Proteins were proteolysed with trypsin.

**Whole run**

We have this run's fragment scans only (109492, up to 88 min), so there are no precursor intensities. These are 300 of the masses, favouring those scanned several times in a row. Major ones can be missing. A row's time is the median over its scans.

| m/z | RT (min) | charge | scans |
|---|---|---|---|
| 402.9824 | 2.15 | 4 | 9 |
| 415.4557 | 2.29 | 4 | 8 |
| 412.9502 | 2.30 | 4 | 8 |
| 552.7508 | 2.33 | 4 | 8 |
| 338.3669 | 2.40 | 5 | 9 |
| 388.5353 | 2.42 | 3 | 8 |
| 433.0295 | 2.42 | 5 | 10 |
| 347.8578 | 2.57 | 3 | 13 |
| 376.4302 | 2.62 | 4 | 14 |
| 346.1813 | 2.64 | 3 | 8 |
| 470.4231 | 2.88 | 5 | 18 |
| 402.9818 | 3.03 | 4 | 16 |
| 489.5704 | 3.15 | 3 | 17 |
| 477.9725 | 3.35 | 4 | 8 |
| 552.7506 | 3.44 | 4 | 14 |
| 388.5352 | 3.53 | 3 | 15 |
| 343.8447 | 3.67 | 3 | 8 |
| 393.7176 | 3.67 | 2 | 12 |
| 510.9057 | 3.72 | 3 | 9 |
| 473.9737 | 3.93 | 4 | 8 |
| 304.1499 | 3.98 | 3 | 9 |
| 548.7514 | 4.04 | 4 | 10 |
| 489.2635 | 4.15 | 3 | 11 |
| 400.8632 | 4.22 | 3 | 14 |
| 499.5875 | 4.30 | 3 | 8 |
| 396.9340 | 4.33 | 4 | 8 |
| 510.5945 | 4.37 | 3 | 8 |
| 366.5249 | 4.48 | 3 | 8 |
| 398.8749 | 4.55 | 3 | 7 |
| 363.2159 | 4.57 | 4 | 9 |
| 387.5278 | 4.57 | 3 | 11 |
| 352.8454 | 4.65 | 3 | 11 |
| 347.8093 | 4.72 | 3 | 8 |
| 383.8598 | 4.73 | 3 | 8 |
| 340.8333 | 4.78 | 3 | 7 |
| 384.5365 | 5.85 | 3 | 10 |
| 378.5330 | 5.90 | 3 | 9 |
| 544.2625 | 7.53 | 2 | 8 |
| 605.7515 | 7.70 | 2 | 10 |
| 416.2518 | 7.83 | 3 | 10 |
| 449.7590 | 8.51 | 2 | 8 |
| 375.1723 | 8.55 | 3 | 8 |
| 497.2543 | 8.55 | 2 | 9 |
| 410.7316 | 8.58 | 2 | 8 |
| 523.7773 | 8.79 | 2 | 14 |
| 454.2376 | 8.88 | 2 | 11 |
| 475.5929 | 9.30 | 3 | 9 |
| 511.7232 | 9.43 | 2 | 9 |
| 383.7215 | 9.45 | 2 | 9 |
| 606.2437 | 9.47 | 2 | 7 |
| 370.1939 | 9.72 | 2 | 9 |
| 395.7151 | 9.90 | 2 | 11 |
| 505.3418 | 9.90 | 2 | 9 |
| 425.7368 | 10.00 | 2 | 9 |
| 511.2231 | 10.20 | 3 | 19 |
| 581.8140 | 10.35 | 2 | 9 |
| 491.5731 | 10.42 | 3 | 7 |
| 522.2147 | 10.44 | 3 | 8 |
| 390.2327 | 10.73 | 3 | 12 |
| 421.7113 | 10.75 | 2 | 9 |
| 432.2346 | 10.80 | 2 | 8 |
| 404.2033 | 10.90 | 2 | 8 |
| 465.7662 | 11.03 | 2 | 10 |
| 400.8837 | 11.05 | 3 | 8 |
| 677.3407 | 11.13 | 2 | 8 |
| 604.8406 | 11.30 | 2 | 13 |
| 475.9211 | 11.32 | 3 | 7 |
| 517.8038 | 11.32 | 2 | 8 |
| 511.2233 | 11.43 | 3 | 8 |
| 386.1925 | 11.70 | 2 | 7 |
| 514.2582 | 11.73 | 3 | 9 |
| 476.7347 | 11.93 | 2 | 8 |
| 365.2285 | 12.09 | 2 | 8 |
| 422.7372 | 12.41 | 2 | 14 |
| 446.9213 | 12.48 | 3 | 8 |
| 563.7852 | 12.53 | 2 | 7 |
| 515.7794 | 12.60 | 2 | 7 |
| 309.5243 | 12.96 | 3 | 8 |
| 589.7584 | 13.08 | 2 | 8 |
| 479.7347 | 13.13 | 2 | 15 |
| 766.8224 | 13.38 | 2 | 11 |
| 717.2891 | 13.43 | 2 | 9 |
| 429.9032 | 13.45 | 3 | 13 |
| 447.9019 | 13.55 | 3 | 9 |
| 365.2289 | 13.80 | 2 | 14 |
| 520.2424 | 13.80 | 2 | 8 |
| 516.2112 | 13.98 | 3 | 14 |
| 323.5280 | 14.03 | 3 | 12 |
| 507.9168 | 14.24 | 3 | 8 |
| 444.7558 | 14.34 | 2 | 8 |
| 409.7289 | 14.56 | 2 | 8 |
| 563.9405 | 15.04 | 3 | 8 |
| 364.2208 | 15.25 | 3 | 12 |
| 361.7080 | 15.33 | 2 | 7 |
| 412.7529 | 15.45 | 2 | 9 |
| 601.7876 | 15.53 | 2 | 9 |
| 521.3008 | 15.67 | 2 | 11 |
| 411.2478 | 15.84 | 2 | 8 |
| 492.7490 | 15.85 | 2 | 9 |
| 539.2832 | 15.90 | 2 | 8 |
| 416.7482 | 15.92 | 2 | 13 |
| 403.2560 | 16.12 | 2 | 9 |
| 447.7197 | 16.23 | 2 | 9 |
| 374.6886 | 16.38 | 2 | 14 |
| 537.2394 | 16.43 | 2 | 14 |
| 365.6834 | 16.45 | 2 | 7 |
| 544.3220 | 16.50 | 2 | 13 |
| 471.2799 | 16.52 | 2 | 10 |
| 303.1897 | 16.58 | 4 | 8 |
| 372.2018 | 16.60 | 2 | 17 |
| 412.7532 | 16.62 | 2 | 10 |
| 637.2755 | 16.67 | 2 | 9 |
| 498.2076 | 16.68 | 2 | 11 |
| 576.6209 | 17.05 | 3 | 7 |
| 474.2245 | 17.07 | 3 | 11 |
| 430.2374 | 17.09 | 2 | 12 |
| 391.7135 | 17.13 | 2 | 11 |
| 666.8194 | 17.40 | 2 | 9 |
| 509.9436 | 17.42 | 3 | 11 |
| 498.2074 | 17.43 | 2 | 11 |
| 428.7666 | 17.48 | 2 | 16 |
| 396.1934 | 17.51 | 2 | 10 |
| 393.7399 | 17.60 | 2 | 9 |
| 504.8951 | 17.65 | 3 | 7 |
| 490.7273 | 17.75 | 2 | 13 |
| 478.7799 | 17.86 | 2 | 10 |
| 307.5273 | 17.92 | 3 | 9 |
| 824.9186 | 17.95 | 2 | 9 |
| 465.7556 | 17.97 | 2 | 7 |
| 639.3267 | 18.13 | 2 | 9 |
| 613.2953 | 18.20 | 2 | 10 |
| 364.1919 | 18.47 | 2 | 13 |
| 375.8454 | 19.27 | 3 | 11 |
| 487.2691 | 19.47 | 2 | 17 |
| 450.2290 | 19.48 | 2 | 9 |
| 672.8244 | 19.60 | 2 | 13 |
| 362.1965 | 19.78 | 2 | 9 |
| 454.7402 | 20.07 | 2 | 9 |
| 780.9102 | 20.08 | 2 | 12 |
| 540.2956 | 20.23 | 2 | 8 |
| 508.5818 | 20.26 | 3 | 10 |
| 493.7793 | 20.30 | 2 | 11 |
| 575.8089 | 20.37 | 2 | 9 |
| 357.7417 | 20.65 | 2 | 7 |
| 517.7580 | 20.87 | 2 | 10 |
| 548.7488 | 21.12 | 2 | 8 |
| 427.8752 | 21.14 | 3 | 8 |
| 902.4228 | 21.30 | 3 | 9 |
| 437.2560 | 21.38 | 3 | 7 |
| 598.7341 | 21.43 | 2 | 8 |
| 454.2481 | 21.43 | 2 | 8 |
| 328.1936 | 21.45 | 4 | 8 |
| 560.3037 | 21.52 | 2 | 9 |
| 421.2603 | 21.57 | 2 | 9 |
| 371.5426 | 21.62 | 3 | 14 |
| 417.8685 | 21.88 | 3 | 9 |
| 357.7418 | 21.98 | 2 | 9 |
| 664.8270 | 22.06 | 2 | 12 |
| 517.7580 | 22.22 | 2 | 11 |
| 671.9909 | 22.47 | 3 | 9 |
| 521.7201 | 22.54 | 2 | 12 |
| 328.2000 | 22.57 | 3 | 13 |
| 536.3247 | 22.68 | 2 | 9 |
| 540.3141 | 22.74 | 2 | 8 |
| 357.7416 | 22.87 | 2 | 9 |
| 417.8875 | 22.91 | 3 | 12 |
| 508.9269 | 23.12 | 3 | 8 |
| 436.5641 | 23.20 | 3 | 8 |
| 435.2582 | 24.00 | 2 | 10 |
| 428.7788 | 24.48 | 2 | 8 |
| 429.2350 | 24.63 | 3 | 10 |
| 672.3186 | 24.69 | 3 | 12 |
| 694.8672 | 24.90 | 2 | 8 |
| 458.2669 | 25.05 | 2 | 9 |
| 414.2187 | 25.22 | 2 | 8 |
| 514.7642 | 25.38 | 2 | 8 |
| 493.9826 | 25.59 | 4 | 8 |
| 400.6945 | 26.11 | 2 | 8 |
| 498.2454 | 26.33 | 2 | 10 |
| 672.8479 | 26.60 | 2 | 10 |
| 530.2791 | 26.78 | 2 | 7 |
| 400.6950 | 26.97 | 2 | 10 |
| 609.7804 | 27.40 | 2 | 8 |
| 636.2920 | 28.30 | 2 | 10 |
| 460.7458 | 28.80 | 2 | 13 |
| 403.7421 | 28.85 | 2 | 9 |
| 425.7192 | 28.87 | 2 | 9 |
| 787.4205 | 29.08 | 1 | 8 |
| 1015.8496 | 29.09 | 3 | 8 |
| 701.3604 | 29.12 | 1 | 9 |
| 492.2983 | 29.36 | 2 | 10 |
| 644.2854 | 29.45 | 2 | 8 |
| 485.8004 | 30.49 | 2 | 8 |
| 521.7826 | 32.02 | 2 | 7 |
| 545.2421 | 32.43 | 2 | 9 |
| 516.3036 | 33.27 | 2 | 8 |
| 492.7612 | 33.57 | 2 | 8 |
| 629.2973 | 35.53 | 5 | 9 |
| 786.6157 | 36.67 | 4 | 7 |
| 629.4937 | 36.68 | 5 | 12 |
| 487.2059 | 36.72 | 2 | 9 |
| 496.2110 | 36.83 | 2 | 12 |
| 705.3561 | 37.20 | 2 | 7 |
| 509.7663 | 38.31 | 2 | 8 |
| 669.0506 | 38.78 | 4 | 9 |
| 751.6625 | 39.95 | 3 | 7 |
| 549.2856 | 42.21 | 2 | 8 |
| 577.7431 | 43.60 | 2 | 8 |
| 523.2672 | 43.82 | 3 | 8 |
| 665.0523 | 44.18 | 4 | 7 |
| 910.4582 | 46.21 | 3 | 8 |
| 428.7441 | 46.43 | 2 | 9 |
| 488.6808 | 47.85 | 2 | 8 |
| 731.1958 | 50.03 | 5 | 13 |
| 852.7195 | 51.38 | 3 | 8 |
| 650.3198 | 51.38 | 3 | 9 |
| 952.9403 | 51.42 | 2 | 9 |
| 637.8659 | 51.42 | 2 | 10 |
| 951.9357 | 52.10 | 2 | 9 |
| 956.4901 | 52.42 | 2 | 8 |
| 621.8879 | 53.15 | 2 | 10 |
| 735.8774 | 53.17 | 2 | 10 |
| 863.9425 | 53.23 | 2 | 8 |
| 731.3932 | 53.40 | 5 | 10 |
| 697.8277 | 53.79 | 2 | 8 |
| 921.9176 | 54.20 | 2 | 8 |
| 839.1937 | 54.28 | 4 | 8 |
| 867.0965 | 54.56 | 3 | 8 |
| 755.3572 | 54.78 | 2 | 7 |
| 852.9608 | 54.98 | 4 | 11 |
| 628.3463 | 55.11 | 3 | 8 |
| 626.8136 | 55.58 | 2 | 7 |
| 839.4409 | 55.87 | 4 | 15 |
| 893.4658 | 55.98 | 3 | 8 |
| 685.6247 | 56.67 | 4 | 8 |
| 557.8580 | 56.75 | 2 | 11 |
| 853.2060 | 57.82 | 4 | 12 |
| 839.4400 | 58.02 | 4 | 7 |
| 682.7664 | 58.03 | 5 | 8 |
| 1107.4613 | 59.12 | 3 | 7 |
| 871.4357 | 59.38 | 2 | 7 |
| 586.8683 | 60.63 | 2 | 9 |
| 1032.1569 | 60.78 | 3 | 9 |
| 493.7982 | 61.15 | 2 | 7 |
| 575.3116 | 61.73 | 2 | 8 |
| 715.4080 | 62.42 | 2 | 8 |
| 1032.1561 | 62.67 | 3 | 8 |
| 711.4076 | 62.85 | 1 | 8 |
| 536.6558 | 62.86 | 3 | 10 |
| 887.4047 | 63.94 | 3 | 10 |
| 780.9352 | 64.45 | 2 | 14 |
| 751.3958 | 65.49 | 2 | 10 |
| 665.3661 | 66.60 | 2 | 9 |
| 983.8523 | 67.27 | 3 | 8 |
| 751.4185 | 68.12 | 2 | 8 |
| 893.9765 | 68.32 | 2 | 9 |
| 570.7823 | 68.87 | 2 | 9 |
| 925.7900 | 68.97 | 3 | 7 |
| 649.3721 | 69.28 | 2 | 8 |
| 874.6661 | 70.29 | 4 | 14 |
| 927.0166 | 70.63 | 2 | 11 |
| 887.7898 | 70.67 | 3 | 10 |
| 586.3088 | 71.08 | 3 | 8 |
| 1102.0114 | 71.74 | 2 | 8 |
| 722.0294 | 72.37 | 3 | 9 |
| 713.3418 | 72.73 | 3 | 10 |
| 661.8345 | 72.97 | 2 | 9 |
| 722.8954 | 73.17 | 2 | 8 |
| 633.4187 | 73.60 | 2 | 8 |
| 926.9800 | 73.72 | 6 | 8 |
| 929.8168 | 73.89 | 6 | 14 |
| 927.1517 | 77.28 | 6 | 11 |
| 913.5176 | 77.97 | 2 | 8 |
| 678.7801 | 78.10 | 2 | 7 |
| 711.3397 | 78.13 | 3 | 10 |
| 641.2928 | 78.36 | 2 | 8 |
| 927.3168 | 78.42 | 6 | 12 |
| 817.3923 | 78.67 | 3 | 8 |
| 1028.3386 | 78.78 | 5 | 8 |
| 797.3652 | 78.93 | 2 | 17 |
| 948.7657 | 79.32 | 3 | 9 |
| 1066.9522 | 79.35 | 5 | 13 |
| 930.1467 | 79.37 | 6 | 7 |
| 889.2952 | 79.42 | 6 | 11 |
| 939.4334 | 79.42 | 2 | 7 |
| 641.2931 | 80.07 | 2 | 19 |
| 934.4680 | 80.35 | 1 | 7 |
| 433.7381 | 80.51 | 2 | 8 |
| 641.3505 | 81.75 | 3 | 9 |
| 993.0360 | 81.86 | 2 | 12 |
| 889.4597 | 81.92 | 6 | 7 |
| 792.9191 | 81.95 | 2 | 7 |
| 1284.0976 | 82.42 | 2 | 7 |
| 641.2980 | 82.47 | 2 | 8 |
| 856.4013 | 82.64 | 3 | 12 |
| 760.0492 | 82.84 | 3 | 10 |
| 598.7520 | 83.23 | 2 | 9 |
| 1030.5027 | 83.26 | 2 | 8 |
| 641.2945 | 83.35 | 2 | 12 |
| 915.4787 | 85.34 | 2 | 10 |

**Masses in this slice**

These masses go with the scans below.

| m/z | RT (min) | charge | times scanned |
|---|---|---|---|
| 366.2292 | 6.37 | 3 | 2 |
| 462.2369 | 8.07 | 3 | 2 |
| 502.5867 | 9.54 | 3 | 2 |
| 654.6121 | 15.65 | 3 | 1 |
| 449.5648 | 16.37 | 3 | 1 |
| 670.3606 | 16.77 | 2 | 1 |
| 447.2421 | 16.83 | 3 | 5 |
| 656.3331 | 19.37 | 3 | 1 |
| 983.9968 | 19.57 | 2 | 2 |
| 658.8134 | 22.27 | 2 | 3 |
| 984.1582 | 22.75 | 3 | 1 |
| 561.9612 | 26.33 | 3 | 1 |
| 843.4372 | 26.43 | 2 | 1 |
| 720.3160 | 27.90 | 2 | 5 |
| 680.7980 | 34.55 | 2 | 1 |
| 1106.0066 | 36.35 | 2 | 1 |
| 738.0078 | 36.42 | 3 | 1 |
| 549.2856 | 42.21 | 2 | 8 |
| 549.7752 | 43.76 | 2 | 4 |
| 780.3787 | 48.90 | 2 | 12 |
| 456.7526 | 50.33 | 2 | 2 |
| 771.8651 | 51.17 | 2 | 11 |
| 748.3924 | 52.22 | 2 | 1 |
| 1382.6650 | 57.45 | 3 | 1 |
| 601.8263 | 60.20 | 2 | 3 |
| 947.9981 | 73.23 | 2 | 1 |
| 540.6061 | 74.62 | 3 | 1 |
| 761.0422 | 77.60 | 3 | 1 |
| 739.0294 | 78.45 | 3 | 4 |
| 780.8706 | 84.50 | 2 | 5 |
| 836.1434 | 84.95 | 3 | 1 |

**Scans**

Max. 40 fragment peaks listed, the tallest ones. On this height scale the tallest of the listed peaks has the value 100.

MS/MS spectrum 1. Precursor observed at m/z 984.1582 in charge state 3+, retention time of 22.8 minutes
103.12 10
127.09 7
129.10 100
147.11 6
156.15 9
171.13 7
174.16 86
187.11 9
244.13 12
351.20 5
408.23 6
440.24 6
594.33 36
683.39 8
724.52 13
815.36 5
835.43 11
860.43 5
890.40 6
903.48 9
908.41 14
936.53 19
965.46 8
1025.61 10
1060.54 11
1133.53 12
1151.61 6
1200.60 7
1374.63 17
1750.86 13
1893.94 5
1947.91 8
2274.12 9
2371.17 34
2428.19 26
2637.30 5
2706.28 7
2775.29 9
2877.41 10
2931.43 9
Call: GPTGPIGPP(ox)GPAGQP(ox)GDKGESGAPGVP(ox)GIAGPR (confidence 30%); else GPTGPIGPPGP(ox)AGQP(ox)GDKGESGAPGVP(ox)GIAGPR (confidence 5%)
Peak identities, assuming the first: 683.39 = y7; 936.53 = y10; 1151.61 = y13; 1750.86 = y19; 2274.12 = y25; 2371.17 = y26; 2428.19 = y27; 1200.60 = b14; 127.09 = a2

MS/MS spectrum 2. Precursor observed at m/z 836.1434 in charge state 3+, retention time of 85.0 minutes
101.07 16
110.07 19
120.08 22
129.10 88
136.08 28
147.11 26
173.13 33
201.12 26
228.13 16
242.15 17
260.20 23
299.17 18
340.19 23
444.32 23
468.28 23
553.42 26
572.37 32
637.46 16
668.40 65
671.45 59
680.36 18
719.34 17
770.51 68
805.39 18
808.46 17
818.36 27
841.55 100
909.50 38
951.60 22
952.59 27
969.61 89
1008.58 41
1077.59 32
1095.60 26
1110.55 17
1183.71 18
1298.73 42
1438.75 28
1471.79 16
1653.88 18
Call: SLKPELPSGVSIDDVQAVVQAIIK (confidence 99%)
Peak identities: 147.11 = y1; 260.20 = y2; 444.32 = y4; 671.45 = y6; 770.51 = y7; 841.55 = y8; 969.61 = y9; 1183.71 = y11; 1298.73 = y12; 201.12 = b2; 668.40 = b6; 909.50 = b9; 1008.58 = b10; 1095.60 = b11; 1438.75 = b14; 129.10 = y1-18; 952.59 = y9-17; 1077.59 = b11-18; 173.13 = a2; 228.13 = internal VQ; 299.17 = internal VQA; 340.19 = internal PEL; 468.28 = internal LKPE; 101.07 = imm Q

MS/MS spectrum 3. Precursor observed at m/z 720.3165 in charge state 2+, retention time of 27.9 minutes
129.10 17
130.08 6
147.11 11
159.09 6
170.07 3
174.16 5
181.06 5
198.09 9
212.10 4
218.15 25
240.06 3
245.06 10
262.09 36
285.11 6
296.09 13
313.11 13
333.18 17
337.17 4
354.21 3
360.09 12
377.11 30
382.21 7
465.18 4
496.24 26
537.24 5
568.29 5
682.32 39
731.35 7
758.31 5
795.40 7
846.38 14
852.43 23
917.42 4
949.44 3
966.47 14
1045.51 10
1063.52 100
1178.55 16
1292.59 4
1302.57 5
Call: M(ox)NDPNGLWYDAK (confidence 99%)
Peak identities: 147.11 = y1; 218.15 = y2; 333.18 = y3; 496.24 = y4; 682.32 = y5; 795.40 = y6; 852.43 = y7; 966.47 = y8; 1063.52 = y9; 1178.55 = y10; 1292.59 = y11; 262.09 = b2; 377.11 = b3; 758.31 = b7; 129.10 = y1-18; 949.44 = y8-17; 1045.51 = y9-18; 198.09 = b2-64; 245.06 = b2-17; 313.11 = b3-64; 360.09 = b3-17; 212.10 = internal PN; 382.21 = internal PNGL; 465.18 = internal WYD; 568.29 = internal PNGLW; 731.35 = internal PNGLWY; 159.09 = imm W

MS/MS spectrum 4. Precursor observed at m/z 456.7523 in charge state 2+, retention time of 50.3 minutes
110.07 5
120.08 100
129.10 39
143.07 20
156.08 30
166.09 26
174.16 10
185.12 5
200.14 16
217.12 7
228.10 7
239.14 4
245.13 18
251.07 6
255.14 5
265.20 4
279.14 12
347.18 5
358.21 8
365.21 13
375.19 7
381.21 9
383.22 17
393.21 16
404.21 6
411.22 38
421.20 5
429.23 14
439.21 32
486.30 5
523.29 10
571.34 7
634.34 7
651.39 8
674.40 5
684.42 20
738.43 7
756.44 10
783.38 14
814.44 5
Call: FNKPFLF (confidence 98%)
Peak identities: 166.09 = y1; 523.29 = y4; 651.39 = y5; 383.22 = y6^2+; 634.34 = b5; 365.21 = b6-18^2+; 358.21 = internal PFL; 120.08 = imm F

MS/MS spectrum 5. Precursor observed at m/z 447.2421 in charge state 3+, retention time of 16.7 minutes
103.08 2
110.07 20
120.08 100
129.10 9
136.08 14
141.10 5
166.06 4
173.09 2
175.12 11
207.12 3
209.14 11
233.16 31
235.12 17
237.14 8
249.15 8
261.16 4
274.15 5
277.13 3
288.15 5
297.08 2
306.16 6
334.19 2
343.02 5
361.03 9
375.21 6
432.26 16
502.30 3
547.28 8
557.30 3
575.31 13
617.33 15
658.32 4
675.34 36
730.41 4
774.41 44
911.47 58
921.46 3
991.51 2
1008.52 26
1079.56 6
Call: FIAPHVQDGSIR (confidence 99%)
Peak identities: 175.12 = y1; 432.26 = y4; 547.28 = y5; 675.34 = y6; 774.41 = y7; 911.47 = y8; 1008.52 = y9; 1079.56 = y10; 261.16 = b2; 658.32 = y6-17; 233.16 = a2; 207.12 = internal PH-28; 209.14 = internal HV-28; 235.12 = internal PH; 237.14 = internal HV; 306.16 = internal APH; 334.19 = internal PHV; 110.07 = imm H; 120.08 = imm F

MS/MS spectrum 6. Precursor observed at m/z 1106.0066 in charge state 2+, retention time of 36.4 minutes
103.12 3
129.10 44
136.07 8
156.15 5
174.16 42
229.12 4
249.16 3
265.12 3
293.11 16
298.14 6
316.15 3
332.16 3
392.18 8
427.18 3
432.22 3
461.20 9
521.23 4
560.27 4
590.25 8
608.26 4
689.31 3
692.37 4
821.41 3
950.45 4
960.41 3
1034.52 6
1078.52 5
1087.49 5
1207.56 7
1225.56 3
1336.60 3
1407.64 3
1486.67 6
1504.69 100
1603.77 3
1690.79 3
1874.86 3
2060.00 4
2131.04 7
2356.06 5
Call: YEVESVPAEEQEEFIQER (confidence 99%)
Peak identities: 432.22 = y3; 692.37 = y5; 821.41 = y6; 950.45 = y7; 1078.52 = y8; 1207.56 = y9; 1336.60 = y10; 1407.64 = y11; 1504.69 = y12; 1603.77 = y13; 1690.79 = y14; 293.11 = b2; 392.18 = b3; 521.23 = b4; 608.26 = b5; 1486.67 = y12-18; 590.25 = b5-18; 689.31 = b6-18; 265.12 = a2; 229.12 = internal EV; 298.14 = internal PAE; 316.15 = internal VES; 427.18 = internal PAEE; 136.07 = imm Y

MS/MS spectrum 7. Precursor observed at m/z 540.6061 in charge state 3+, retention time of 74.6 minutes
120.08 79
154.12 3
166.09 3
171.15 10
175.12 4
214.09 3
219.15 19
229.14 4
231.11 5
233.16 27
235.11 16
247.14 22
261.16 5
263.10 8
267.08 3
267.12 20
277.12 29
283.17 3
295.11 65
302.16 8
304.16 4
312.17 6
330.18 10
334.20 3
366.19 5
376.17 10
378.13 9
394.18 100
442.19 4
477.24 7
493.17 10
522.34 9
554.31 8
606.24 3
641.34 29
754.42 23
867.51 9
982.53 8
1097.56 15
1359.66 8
Call: FLDFDDLLSHIER (confidence 99%)
Peak identities: 175.12 = y1; 304.16 = y2; 554.31 = y4; 641.34 = y5; 754.42 = y6; 867.51 = y7; 982.53 = y8; 1097.56 = y9; 1359.66 = y11; 261.16 = b2; 233.16 = a2; 378.13 = internal DFD; 120.08 = imm F

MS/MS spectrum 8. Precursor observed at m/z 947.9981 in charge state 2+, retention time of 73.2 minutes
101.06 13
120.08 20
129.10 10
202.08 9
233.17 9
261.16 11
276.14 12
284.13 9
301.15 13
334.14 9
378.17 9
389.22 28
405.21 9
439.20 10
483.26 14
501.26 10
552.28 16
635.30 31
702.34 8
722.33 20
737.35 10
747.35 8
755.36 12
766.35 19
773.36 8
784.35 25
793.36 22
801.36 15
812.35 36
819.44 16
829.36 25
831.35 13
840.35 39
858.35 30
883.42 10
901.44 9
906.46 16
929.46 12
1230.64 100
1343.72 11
Call: IFQYLPQVLASPFEDK (confidence 99%)
Peak identities: 635.30 = y5; 722.33 = y6; 793.36 = y7; 906.46 = y8; 1230.64 = y11; 1343.72 = y12; 261.16 = b2; 389.22 = b3; 552.28 = b4; 129.10 = y1-18; 233.17 = a2; 276.14 = internal FQ; 405.21 = internal QYL; 439.20 = internal FQY; 120.08 = imm F

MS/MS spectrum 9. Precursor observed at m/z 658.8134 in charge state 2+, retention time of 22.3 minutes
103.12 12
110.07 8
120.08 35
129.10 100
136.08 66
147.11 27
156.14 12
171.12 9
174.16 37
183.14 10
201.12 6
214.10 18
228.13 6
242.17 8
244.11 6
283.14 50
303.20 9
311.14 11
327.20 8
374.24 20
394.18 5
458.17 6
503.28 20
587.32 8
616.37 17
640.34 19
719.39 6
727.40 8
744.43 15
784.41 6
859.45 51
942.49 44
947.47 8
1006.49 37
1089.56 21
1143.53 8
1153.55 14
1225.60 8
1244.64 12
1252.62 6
Call: YFM(ox)DQIEAGVK (confidence 99%)
Peak identities: 303.20 = y3; 374.24 = y4; 503.28 = y5; 616.37 = y6; 744.43 = y7; 859.45 = y8; 1006.49 = y9; 1153.55 = y10; 311.14 = b2; 458.17 = b3; 129.10 = y1-18; 727.40 = y7-17; 942.49 = y9-64; 1089.56 = y10-64; 394.18 = b3-64; 283.14 = a2; 228.13 = internal AGV; 120.08 = imm F; 136.08 = imm Y

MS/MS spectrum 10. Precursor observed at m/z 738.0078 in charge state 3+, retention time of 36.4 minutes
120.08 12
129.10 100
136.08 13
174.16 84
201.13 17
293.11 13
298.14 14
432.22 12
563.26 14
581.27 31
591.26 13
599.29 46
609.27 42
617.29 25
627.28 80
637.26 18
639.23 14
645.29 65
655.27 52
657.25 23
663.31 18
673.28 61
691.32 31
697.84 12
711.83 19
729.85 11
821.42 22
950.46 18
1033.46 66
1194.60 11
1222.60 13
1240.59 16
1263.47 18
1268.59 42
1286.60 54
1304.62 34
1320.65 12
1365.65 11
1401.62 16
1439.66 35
Call: YEVESVPAEEQEEFIQER as its M+1 isotope (confidence 60%)
Peak identities: 432.22 = y3; 821.42 = y6; 950.46 = y7; 293.11 = b2; 120.08 = imm F; 136.08 = imm Y

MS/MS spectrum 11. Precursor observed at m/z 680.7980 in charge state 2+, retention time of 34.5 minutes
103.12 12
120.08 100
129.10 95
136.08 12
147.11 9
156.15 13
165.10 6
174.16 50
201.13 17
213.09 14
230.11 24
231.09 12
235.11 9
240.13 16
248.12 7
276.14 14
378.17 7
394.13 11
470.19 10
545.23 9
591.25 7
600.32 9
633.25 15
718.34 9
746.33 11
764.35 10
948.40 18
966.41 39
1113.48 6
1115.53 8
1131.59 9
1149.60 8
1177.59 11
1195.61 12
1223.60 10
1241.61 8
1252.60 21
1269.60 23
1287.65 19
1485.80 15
Call: EKDDYLSDFQT (confidence 90%)
Peak identities: 248.12 = y2; 764.35 = b6; 966.41 = b8; 1113.48 = b9; 230.11 = y2-18; 231.09 = y2-17; 378.17 = y3-17; 240.13 = b2-18; 470.19 = b4-18; 633.25 = b5-18; 746.33 = b6-18; 948.40 = b8-18; 394.13 = internal DDY; 120.08 = imm F; 136.08 = imm Y

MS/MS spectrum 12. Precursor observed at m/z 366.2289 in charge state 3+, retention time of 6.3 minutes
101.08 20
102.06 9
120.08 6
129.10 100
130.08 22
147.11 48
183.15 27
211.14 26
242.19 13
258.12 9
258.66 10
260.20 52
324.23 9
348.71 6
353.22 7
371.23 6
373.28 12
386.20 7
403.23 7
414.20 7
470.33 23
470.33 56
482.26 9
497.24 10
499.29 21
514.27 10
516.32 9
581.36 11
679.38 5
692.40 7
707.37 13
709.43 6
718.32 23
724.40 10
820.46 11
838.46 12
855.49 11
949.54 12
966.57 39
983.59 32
Call: IKEQQPILK (confidence 99%)
Peak identities: 147.11 = y1; 260.20 = y2; 373.28 = y3; 470.33 = y4; 855.49 = y7; 983.59 = y8; 242.19 = b2; 371.23 = b3; 499.29 = b4; 724.40 = b6; 581.36 = y5-17; 709.43 = y6-17; 838.46 = y7-17; 966.57 = y8-17; 353.22 = b3-18; 482.26 = b4-17; 707.37 = b6-17; 820.46 = b7-17; 183.15 = internal PI-28; 211.14 = internal PI; 324.23 = internal PIL; 386.20 = internal KEQ

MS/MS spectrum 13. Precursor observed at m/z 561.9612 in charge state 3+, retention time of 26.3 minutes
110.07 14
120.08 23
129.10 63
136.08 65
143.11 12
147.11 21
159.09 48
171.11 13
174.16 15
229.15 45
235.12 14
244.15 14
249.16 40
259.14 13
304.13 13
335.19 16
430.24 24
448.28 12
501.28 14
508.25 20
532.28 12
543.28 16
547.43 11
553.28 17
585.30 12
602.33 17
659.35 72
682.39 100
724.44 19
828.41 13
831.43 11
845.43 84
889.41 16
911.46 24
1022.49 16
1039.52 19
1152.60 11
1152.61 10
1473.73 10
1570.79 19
Call: IPSSFLQNDPHITSK (confidence 99%)
Peak identities: 335.19 = y3; 448.28 = y4; 682.39 = y6; 911.46 = y8; 1039.52 = y9; 1152.60 = y10; 1473.73 = y13; 1570.79 = y14; 532.28 = b5; 159.09 = y3-18^2+; 1022.49 = y9-17; 110.07 = imm H; 120.08 = imm F

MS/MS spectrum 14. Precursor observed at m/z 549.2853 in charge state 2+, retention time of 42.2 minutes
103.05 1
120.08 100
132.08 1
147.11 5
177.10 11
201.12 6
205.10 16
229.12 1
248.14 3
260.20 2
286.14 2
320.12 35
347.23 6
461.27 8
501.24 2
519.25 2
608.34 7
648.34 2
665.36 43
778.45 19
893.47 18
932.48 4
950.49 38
Call: FGDLGFNSLK (confidence 99%)
Peak identities: 147.11 = y1; 260.20 = y2; 347.23 = y3; 461.27 = y4; 608.34 = y5; 665.36 = y6; 778.45 = y7; 893.47 = y8; 950.49 = y9; 205.10 = b2; 320.12 = b3; 932.48 = y9-18; 177.10 = a2; 201.12 = internal SL; 229.12 = internal DL; 286.14 = internal GDL; 120.08 = imm F

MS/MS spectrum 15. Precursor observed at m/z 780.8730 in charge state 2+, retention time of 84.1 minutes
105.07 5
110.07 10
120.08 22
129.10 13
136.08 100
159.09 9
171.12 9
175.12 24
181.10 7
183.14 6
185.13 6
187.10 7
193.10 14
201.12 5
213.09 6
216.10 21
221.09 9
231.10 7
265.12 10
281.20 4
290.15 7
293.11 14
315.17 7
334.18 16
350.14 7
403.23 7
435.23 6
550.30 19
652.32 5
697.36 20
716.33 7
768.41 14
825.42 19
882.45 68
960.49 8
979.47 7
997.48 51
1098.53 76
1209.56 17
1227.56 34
Call: LGYETN(deam)GGAFFLDR (confidence 99%)
Peak identities: 175.12 = y1; 290.15 = y2; 403.23 = y3; 550.30 = y4; 697.36 = y5; 768.41 = y6; 825.42 = y7; 882.45 = y8; 997.48 = y9; 1098.53 = y10; 1227.56 = y11; 334.18 = b3; 979.47 = y9-18; 1209.56 = y11-18; 193.10 = internal GY-28; 213.09 = internal ET-18; 221.09 = internal GY; 231.10 = internal ET; 265.12 = internal YE-28; 293.11 = internal YE; 350.14 = internal GYE; 120.08 = imm F; 136.08 = imm Y

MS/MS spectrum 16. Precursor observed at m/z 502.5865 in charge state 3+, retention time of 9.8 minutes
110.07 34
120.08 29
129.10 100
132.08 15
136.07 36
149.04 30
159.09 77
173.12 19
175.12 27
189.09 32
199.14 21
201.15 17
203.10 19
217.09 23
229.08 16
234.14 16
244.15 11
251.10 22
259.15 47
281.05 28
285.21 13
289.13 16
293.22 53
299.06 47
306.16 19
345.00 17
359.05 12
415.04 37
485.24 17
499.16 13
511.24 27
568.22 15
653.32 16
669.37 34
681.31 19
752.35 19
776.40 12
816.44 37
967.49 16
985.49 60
Call: unassigned

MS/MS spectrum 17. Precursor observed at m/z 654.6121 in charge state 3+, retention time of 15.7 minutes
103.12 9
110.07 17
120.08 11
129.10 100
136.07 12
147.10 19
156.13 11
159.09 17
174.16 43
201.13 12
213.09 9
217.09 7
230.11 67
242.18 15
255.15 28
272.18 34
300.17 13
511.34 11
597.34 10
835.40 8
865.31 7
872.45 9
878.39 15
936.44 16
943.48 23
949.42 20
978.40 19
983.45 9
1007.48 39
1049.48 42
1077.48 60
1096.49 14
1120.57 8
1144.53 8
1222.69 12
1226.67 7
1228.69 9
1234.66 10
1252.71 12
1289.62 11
Call: LDEEYSEFASDDEKER (confidence 60%)
Peak identities: 878.39 = y7; 949.42 = y8; 1096.49 = y9; 201.13 = a2; 120.08 = imm F; 136.07 = imm Y

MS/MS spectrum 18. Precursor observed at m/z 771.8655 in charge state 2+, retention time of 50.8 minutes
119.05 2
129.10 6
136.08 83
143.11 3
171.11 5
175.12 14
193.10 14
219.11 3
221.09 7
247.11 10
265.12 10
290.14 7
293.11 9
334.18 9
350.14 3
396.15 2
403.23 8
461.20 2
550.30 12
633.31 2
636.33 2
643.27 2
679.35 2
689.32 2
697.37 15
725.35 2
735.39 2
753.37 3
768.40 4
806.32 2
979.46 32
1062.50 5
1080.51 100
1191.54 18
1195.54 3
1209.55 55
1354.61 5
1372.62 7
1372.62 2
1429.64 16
Against scan 15, this peptide measures about 18.02 Da lighter. Shared peaks include scan 15's b3, y1, y2, y3, y4, y5 and y6. Moved by the same mass: that scan's y9 to 979.46, y10 to 1080.51, y11 to 1209.55.
Call: LGYETN(-nh3)GGAFFLDR (confidence 75%)
Peak identities: 175.12 = y1; 290.14 = y2; 403.23 = y3; 550.30 = y4; 697.37 = y5; 768.40 = y6; 979.46 = y9; 1080.51 = y10; 1209.55 = y11; 1372.62 = y12; 1429.64 = y13; 171.11 = b2; 334.18 = b3; 679.35 = y5-18; 1062.50 = y10-18; 1191.54 = y11-18; 1354.61 = y12-18; 643.27 = b6-18; 193.10 = internal GY-28; 219.11 = internal AF; 221.09 = internal GY; 265.12 = internal YE-28; 293.11 = internal YE; 350.14 = internal GYE; 136.08 = imm Y

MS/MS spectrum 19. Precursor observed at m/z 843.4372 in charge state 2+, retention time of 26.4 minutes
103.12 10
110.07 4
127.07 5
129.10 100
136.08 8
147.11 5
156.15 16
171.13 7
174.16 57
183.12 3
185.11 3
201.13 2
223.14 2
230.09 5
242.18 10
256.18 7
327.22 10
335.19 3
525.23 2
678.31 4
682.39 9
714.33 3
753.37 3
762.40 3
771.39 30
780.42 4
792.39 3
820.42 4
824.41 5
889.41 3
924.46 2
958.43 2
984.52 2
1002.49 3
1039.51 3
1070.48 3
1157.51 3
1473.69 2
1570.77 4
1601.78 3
Call: IPSSFLQNDPHITSK as its M+2 isotope (confidence 55%)
Peak identities: 147.11 = y1; 335.19 = y3; 682.39 = y6; 1039.51 = y9; 1570.77 = y14; 1002.49 = b9; 129.10 = y1-18; 110.07 = imm H

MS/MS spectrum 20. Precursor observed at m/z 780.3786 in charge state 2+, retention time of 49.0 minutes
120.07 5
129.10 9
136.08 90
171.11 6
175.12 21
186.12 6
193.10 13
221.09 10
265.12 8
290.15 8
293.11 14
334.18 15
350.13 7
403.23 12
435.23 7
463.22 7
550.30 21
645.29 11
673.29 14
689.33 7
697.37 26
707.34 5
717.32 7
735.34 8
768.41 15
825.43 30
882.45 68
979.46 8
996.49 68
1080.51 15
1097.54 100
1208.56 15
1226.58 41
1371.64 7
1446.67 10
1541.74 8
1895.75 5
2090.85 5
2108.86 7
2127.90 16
Against scan 15, this peptide measures about 0.99 Da lighter. Shared peaks include that scan's y1, y2, y3, y4, y5, y6, y7 and y8. Moved by the same mass: that scan's y9 to 996.49, y10 to 1097.54, y11 to 1226.58.
Call: LGYETNGGAFFLDR (confidence 99%)
Peak identities: 175.12 = y1; 290.15 = y2; 403.23 = y3; 550.30 = y4; 697.37 = y5; 768.41 = y6; 825.43 = y7; 882.45 = y8; 996.49 = y9; 1097.54 = y10; 1226.58 = y11; 1446.67 = y13; 171.11 = b2; 334.18 = b3; 463.22 = b4; 735.34 = b7; 979.46 = y9-17; 1080.51 = y10-17; 1208.56 = y11-18; 1371.64 = y12-18; 717.32 = b7-18; 435.23 = a4; 707.34 = a7; 193.10 = internal GY-28; 221.09 = internal GY; 265.12 = internal YE-28; 293.11 = internal YE; 350.13 = internal GYE; 136.08 = imm Y

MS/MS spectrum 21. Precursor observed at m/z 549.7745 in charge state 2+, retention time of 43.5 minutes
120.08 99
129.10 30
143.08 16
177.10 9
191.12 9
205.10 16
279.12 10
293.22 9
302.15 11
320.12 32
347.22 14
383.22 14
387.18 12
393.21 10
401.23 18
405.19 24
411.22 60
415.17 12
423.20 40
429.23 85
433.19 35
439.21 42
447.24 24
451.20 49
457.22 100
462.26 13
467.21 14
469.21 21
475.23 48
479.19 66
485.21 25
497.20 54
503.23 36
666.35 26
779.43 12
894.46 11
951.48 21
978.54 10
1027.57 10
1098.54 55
Relative to scan 14, the neutral mass is about 0.98 Da heavier. Recurring here: that scan's b2 and b3. Shifted by that mass: scan 14's y4 to 462.26, y6 to 666.35, y7 to 779.43, y8 to 894.46, y9 to 951.48.
Call: FGDLGFN(deam)SLK (confidence 90%)
Peak identities: 462.26 = y4; 666.35 = y6; 779.43 = y7; 894.46 = y8; 951.48 = y9; 205.10 = b2; 320.12 = b3; 129.10 = y1-18; 177.10 = a2; 120.08 = imm F

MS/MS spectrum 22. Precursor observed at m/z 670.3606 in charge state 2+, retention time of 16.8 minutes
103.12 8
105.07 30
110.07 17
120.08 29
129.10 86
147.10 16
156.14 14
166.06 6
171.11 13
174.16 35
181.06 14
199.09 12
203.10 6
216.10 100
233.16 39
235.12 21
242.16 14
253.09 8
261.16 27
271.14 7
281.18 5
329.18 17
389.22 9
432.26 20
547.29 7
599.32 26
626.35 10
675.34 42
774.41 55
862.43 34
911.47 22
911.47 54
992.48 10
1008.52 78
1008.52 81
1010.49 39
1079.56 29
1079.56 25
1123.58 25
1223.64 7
The same neutral mass as scan 5, in a different charge state and at about the same time. The peaks in common include that scan's b2, y4, y5, y6, y7, y8, y9 and y10.
Call: FIAPHVQDGSIR (confidence 99%)
Peak identities: 432.26 = y4; 547.29 = y5; 675.34 = y6; 774.41 = y7; 911.47 = y8; 1008.52 = y9; 1079.56 = y10; 261.16 = b2; 233.16 = a2; 110.07 = imm H; 120.08 = imm F

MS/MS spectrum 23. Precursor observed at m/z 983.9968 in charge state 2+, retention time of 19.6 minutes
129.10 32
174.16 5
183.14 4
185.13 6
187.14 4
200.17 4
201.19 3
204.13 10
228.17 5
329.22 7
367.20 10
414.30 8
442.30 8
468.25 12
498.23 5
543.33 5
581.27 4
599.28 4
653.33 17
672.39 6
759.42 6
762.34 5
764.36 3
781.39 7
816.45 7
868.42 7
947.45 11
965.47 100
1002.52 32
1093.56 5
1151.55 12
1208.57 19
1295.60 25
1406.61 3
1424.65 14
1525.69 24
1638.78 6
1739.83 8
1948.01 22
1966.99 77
Call: KVTITESGWPSQGQTYGK (confidence 99%)
Peak identities: 204.13 = y2; 367.20 = y3; 468.25 = y4; 653.33 = y6; 781.39 = y7; 868.42 = y8; 965.47 = y9; 1151.55 = y10; 1208.57 = y11; 1295.60 = y12; 1424.65 = y13; 1525.69 = y14; 1638.78 = y15; 1739.83 = y16; 228.17 = b2; 329.22 = b3; 442.30 = b4; 672.39 = b6; 759.42 = b7; 816.45 = b8; 1002.52 = b9; 129.10 = y1-18; 764.36 = y7-17; 947.45 = y9-18; 200.17 = a2; 1966.99 = parent; 498.23 = internal PSQGQ; 599.28 = internal PSQGQT

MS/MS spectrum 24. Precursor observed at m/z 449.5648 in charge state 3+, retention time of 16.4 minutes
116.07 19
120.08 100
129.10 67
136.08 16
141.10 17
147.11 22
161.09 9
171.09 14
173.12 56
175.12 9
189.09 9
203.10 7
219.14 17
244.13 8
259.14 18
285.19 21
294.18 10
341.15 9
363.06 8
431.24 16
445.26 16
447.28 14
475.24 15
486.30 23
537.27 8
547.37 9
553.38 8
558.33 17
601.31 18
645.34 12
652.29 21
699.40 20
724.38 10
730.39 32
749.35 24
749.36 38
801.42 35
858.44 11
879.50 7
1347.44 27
Call: STVAENVDVHFK as its M+1 isotope (confidence 95%)
Peak identities: 294.18 = y2; 431.24 = y3; 645.34 = y5; 858.44 = y7; 189.09 = b2; 129.10 = y1-18; 161.09 = a2; 120.08 = imm F

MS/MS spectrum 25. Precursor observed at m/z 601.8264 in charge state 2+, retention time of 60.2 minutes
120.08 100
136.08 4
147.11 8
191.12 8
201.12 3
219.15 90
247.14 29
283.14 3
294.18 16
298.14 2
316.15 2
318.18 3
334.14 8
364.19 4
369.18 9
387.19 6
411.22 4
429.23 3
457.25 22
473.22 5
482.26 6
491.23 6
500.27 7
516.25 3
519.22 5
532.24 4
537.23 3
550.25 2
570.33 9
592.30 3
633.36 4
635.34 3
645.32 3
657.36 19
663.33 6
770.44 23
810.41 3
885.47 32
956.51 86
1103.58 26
Call: VFADLSLYFK (confidence 99%)
Peak identities: 147.11 = y1; 294.18 = y2; 457.25 = y3; 570.33 = y4; 657.36 = y5; 770.44 = y6; 885.47 = y7; 956.51 = y8; 1103.58 = y9; 247.14 = b2; 318.18 = b3; 219.15 = a2; 201.12 = internal LS; 298.14 = internal DLS-18; 316.15 = internal DLS; 334.14 = internal FAD; 364.19 = internal SLY; 387.19 = internal ADLS; 429.23 = internal DLSL; 120.08 = imm F; 136.08 = imm Y

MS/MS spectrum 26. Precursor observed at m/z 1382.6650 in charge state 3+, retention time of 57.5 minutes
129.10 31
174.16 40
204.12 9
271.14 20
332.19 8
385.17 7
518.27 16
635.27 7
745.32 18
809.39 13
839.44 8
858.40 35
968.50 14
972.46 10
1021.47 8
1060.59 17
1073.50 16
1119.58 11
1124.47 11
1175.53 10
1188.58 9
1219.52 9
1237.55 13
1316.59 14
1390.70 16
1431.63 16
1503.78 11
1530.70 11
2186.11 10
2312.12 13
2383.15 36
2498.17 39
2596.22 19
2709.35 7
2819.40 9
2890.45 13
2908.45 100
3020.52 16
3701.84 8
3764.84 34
Call: TDYPGTENM(ox)VIPTIVN(deam)AGGKEPLTVVDQDTYYQWQGK as its M+1 isotope (confidence 85%)
Peak identities: 332.19 = y3; 518.27 = y4; 809.39 = y6; 972.46 = y7; 1073.50 = y8; 1316.59 = y10; 1431.63 = y11; 1530.70 = y12; 2312.12 = y20; 2383.15 = y21; 2498.17 = y22; 2908.45 = y26; 635.27 = b6; 1124.47 = b10; 1237.55 = b11; 129.10 = y1-18; 2890.45 = y26-18; 3701.84 = y34-64; 1219.52 = b11-18

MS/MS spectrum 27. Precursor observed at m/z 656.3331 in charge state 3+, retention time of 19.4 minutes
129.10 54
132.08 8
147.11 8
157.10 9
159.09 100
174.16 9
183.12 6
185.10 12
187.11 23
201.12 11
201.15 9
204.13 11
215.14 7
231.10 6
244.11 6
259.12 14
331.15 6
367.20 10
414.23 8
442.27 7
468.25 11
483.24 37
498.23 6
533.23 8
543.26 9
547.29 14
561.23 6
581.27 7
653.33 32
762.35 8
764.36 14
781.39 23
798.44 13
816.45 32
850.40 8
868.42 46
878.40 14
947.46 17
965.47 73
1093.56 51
Same neutral mass as scan 23, at another charge and at about the same time. Shared peaks include that scan's b8, y2, y3, y4, y6, y8 and y9.
Call: KVTITESGWPSQGQTYGK (confidence 99%)
Peak identities: 147.11 = y1; 204.13 = y2; 367.20 = y3; 468.25 = y4; 653.33 = y6; 868.42 = y8; 965.47 = y9; 483.24 = y9^2+; 816.45 = b8; 764.36 = y7-17; 850.40 = y8-18; 947.46 = y9-18; 798.44 = b8-18; 201.12 = internal VT; 215.14 = internal TI; 231.10 = internal TE; 498.23 = internal PSQGQ; 159.09 = imm W

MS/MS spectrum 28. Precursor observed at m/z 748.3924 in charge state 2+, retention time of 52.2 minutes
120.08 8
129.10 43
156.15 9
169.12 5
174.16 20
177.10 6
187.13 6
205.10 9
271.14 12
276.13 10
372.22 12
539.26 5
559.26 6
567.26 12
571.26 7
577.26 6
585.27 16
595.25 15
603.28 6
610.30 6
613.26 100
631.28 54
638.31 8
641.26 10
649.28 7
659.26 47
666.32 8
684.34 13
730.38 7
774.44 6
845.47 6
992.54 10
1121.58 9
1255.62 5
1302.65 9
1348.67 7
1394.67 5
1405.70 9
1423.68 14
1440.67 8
Call: GFAVEFASLTTPAGK (confidence 90%)
Peak identities: 372.22 = y4; 774.44 = y8; 845.47 = y9; 992.54 = y10; 1121.58 = y11; 205.10 = b2; 276.13 = b3; 129.10 = y1-18; 177.10 = a2; 120.08 = imm F

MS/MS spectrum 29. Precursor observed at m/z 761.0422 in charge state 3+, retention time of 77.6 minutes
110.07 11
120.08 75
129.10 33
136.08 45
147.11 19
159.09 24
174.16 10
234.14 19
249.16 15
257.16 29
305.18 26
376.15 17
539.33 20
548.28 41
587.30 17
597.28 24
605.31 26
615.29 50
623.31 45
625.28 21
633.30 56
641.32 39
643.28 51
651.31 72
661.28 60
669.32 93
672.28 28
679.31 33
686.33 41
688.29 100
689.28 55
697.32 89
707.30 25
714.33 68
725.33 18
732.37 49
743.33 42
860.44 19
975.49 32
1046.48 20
Call: DPYVTGVQEGFLDQAIGWASK (confidence 90%)
Peak identities: 147.11 = y1; 234.14 = y2; 305.18 = y3; 548.28 = y5; 975.49 = y9; 376.15 = b3; 633.30 = b6; 732.37 = b7; 1046.48 = b10; 129.10 = y1-18; 615.29 = b6-18; 120.08 = imm F; 136.08 = imm Y

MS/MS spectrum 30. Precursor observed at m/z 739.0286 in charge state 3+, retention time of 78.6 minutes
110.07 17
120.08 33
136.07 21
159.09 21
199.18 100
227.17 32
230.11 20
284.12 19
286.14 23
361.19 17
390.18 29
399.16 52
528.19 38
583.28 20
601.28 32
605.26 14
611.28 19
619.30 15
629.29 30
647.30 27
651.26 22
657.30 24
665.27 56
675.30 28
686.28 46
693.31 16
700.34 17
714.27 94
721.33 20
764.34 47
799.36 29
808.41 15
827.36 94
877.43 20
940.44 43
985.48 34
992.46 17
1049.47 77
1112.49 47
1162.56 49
Call: LIPGEDEWILGDLVM(ox)QHAY (confidence 99%)
Peak identities: 390.18 = y3; 665.27 = y5; 764.34 = y6; 877.43 = y7; 992.46 = y8; 1049.47 = y9; 1162.56 = y10; 227.17 = b2; 940.44 = b8; 700.34 = y6-64; 199.18 = a2; 284.12 = internal PGE; 286.14 = internal LGD; 528.19 = internal PGEDE; 714.27 = internal PGEDEW; 110.07 = imm H; 136.07 = imm Y; 159.09 = imm W

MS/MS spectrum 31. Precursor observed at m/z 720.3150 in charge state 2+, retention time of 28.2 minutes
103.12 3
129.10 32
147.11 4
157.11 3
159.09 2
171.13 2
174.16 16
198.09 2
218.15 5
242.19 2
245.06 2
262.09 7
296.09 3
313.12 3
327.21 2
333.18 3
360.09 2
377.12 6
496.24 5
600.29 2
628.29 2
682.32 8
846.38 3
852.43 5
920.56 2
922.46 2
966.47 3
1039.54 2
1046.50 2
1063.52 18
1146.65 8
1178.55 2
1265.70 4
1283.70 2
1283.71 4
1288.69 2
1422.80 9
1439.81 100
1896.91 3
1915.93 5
Same precursor as scan 3 and at about the same time. Recurring here: that scan's y2, y3, y4, y5, y7, y8, y9 and y10.
Call: M(ox)NDPNGLWYDAK (confidence 99%)
Peak identities: 147.11 = y1; 218.15 = y2; 333.18 = y3; 496.24 = y4; 682.32 = y5; 852.43 = y7; 966.47 = y8; 1063.52 = y9; 1178.55 = y10; 262.09 = b2; 377.12 = b3; 129.10 = y1-18; 1046.50 = y9-17; 198.09 = b2-64; 245.06 = b2-17; 313.12 = b3-64; 360.09 = b3-17; 159.09 = imm W

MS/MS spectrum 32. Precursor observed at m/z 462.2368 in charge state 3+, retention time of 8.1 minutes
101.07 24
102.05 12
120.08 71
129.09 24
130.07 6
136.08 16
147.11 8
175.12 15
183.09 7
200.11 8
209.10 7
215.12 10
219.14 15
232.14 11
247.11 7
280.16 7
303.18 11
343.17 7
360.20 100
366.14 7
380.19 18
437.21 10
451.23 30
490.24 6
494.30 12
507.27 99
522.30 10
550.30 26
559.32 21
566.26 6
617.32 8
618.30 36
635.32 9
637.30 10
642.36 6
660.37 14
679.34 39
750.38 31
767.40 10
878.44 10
Call: IEHAVEAQFGAGR (confidence 99%)
Peak identities: 175.12 = y1; 232.14 = y2; 303.18 = y3; 360.20 = y4; 507.27 = y5; 635.32 = y6; 380.19 = b3; 451.23 = b4; 550.30 = b5; 679.34 = b6; 750.38 = b7; 878.44 = b8; 215.12 = y2-17; 343.17 = y4-17; 490.24 = y5-17; 618.30 = y6-17; 522.30 = a5; 209.10 = internal HA; 437.21 = internal EHAV; 101.07 = imm Q; 102.05 = imm E; 120.08 = imm F

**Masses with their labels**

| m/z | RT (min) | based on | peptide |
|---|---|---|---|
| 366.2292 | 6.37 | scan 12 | IKEQQPILK |
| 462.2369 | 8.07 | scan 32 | IEHAVEAQFGAGR |
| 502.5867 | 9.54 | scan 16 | unknown |
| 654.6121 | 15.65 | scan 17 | LDEEYSEFASDDEKER (uncertain) |
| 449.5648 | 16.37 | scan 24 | STVAENVDVHFK as its M+1 isotope |
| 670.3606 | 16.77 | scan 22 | FIAPHVQDGSIR |
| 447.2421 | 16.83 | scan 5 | FIAPHVQDGSIR |
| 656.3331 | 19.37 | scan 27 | KVTITESGWPSQGQTYGK |
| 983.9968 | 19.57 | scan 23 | KVTITESGWPSQGQTYGK |
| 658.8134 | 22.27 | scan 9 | YFM(ox)DQIEAGVK |
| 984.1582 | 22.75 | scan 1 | GPTGPIGPP(ox)GPAGQP(ox)GDKGESGAPGVP(ox)GIAGPR (only a guess) |
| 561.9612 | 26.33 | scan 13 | IPSSFLQNDPHITSK |
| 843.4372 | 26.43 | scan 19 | IPSSFLQNDPHITSK as its M+2 isotope (uncertain) |
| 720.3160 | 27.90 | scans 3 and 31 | M(ox)NDPNGLWYDAK |
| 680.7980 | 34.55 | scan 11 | EKDDYLSDFQT |
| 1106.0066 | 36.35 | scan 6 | YEVESVPAEEQEEFIQER |
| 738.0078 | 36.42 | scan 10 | YEVESVPAEEQEEFIQER as its M+1 isotope (uncertain) |
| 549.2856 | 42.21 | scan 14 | FGDLGFNSLK |
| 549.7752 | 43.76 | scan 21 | FGDLGFN(deam)SLK |
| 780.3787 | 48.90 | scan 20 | LGYETNGGAFFLDR |
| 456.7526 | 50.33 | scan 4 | FNKPFLF |
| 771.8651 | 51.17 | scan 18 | LGYETN(-nh3)GGAFFLDR (uncertain) |
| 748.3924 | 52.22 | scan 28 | GFAVEFASLTTPAGK |
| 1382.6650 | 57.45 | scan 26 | TDYPGTENM(ox)VIPTIVN(deam)AGGKEPLTVVDQDTYYQWQGK as its M+1 isotope |
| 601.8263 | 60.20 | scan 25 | VFADLSLYFK |
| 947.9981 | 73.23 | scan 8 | IFQYLPQVLASPFEDK |
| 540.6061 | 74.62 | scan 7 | FLDFDDLLSHIER |
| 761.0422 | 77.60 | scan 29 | DPYVTGVQEGFLDQAIGWASK |
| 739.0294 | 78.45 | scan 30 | LIPGEDEWILGDLVM(ox)QHAY |
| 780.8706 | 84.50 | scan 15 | LGYETN(deam)GGAFFLDR |
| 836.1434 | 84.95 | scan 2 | SLKPELPSGVSIDDVQAVVQAIIK |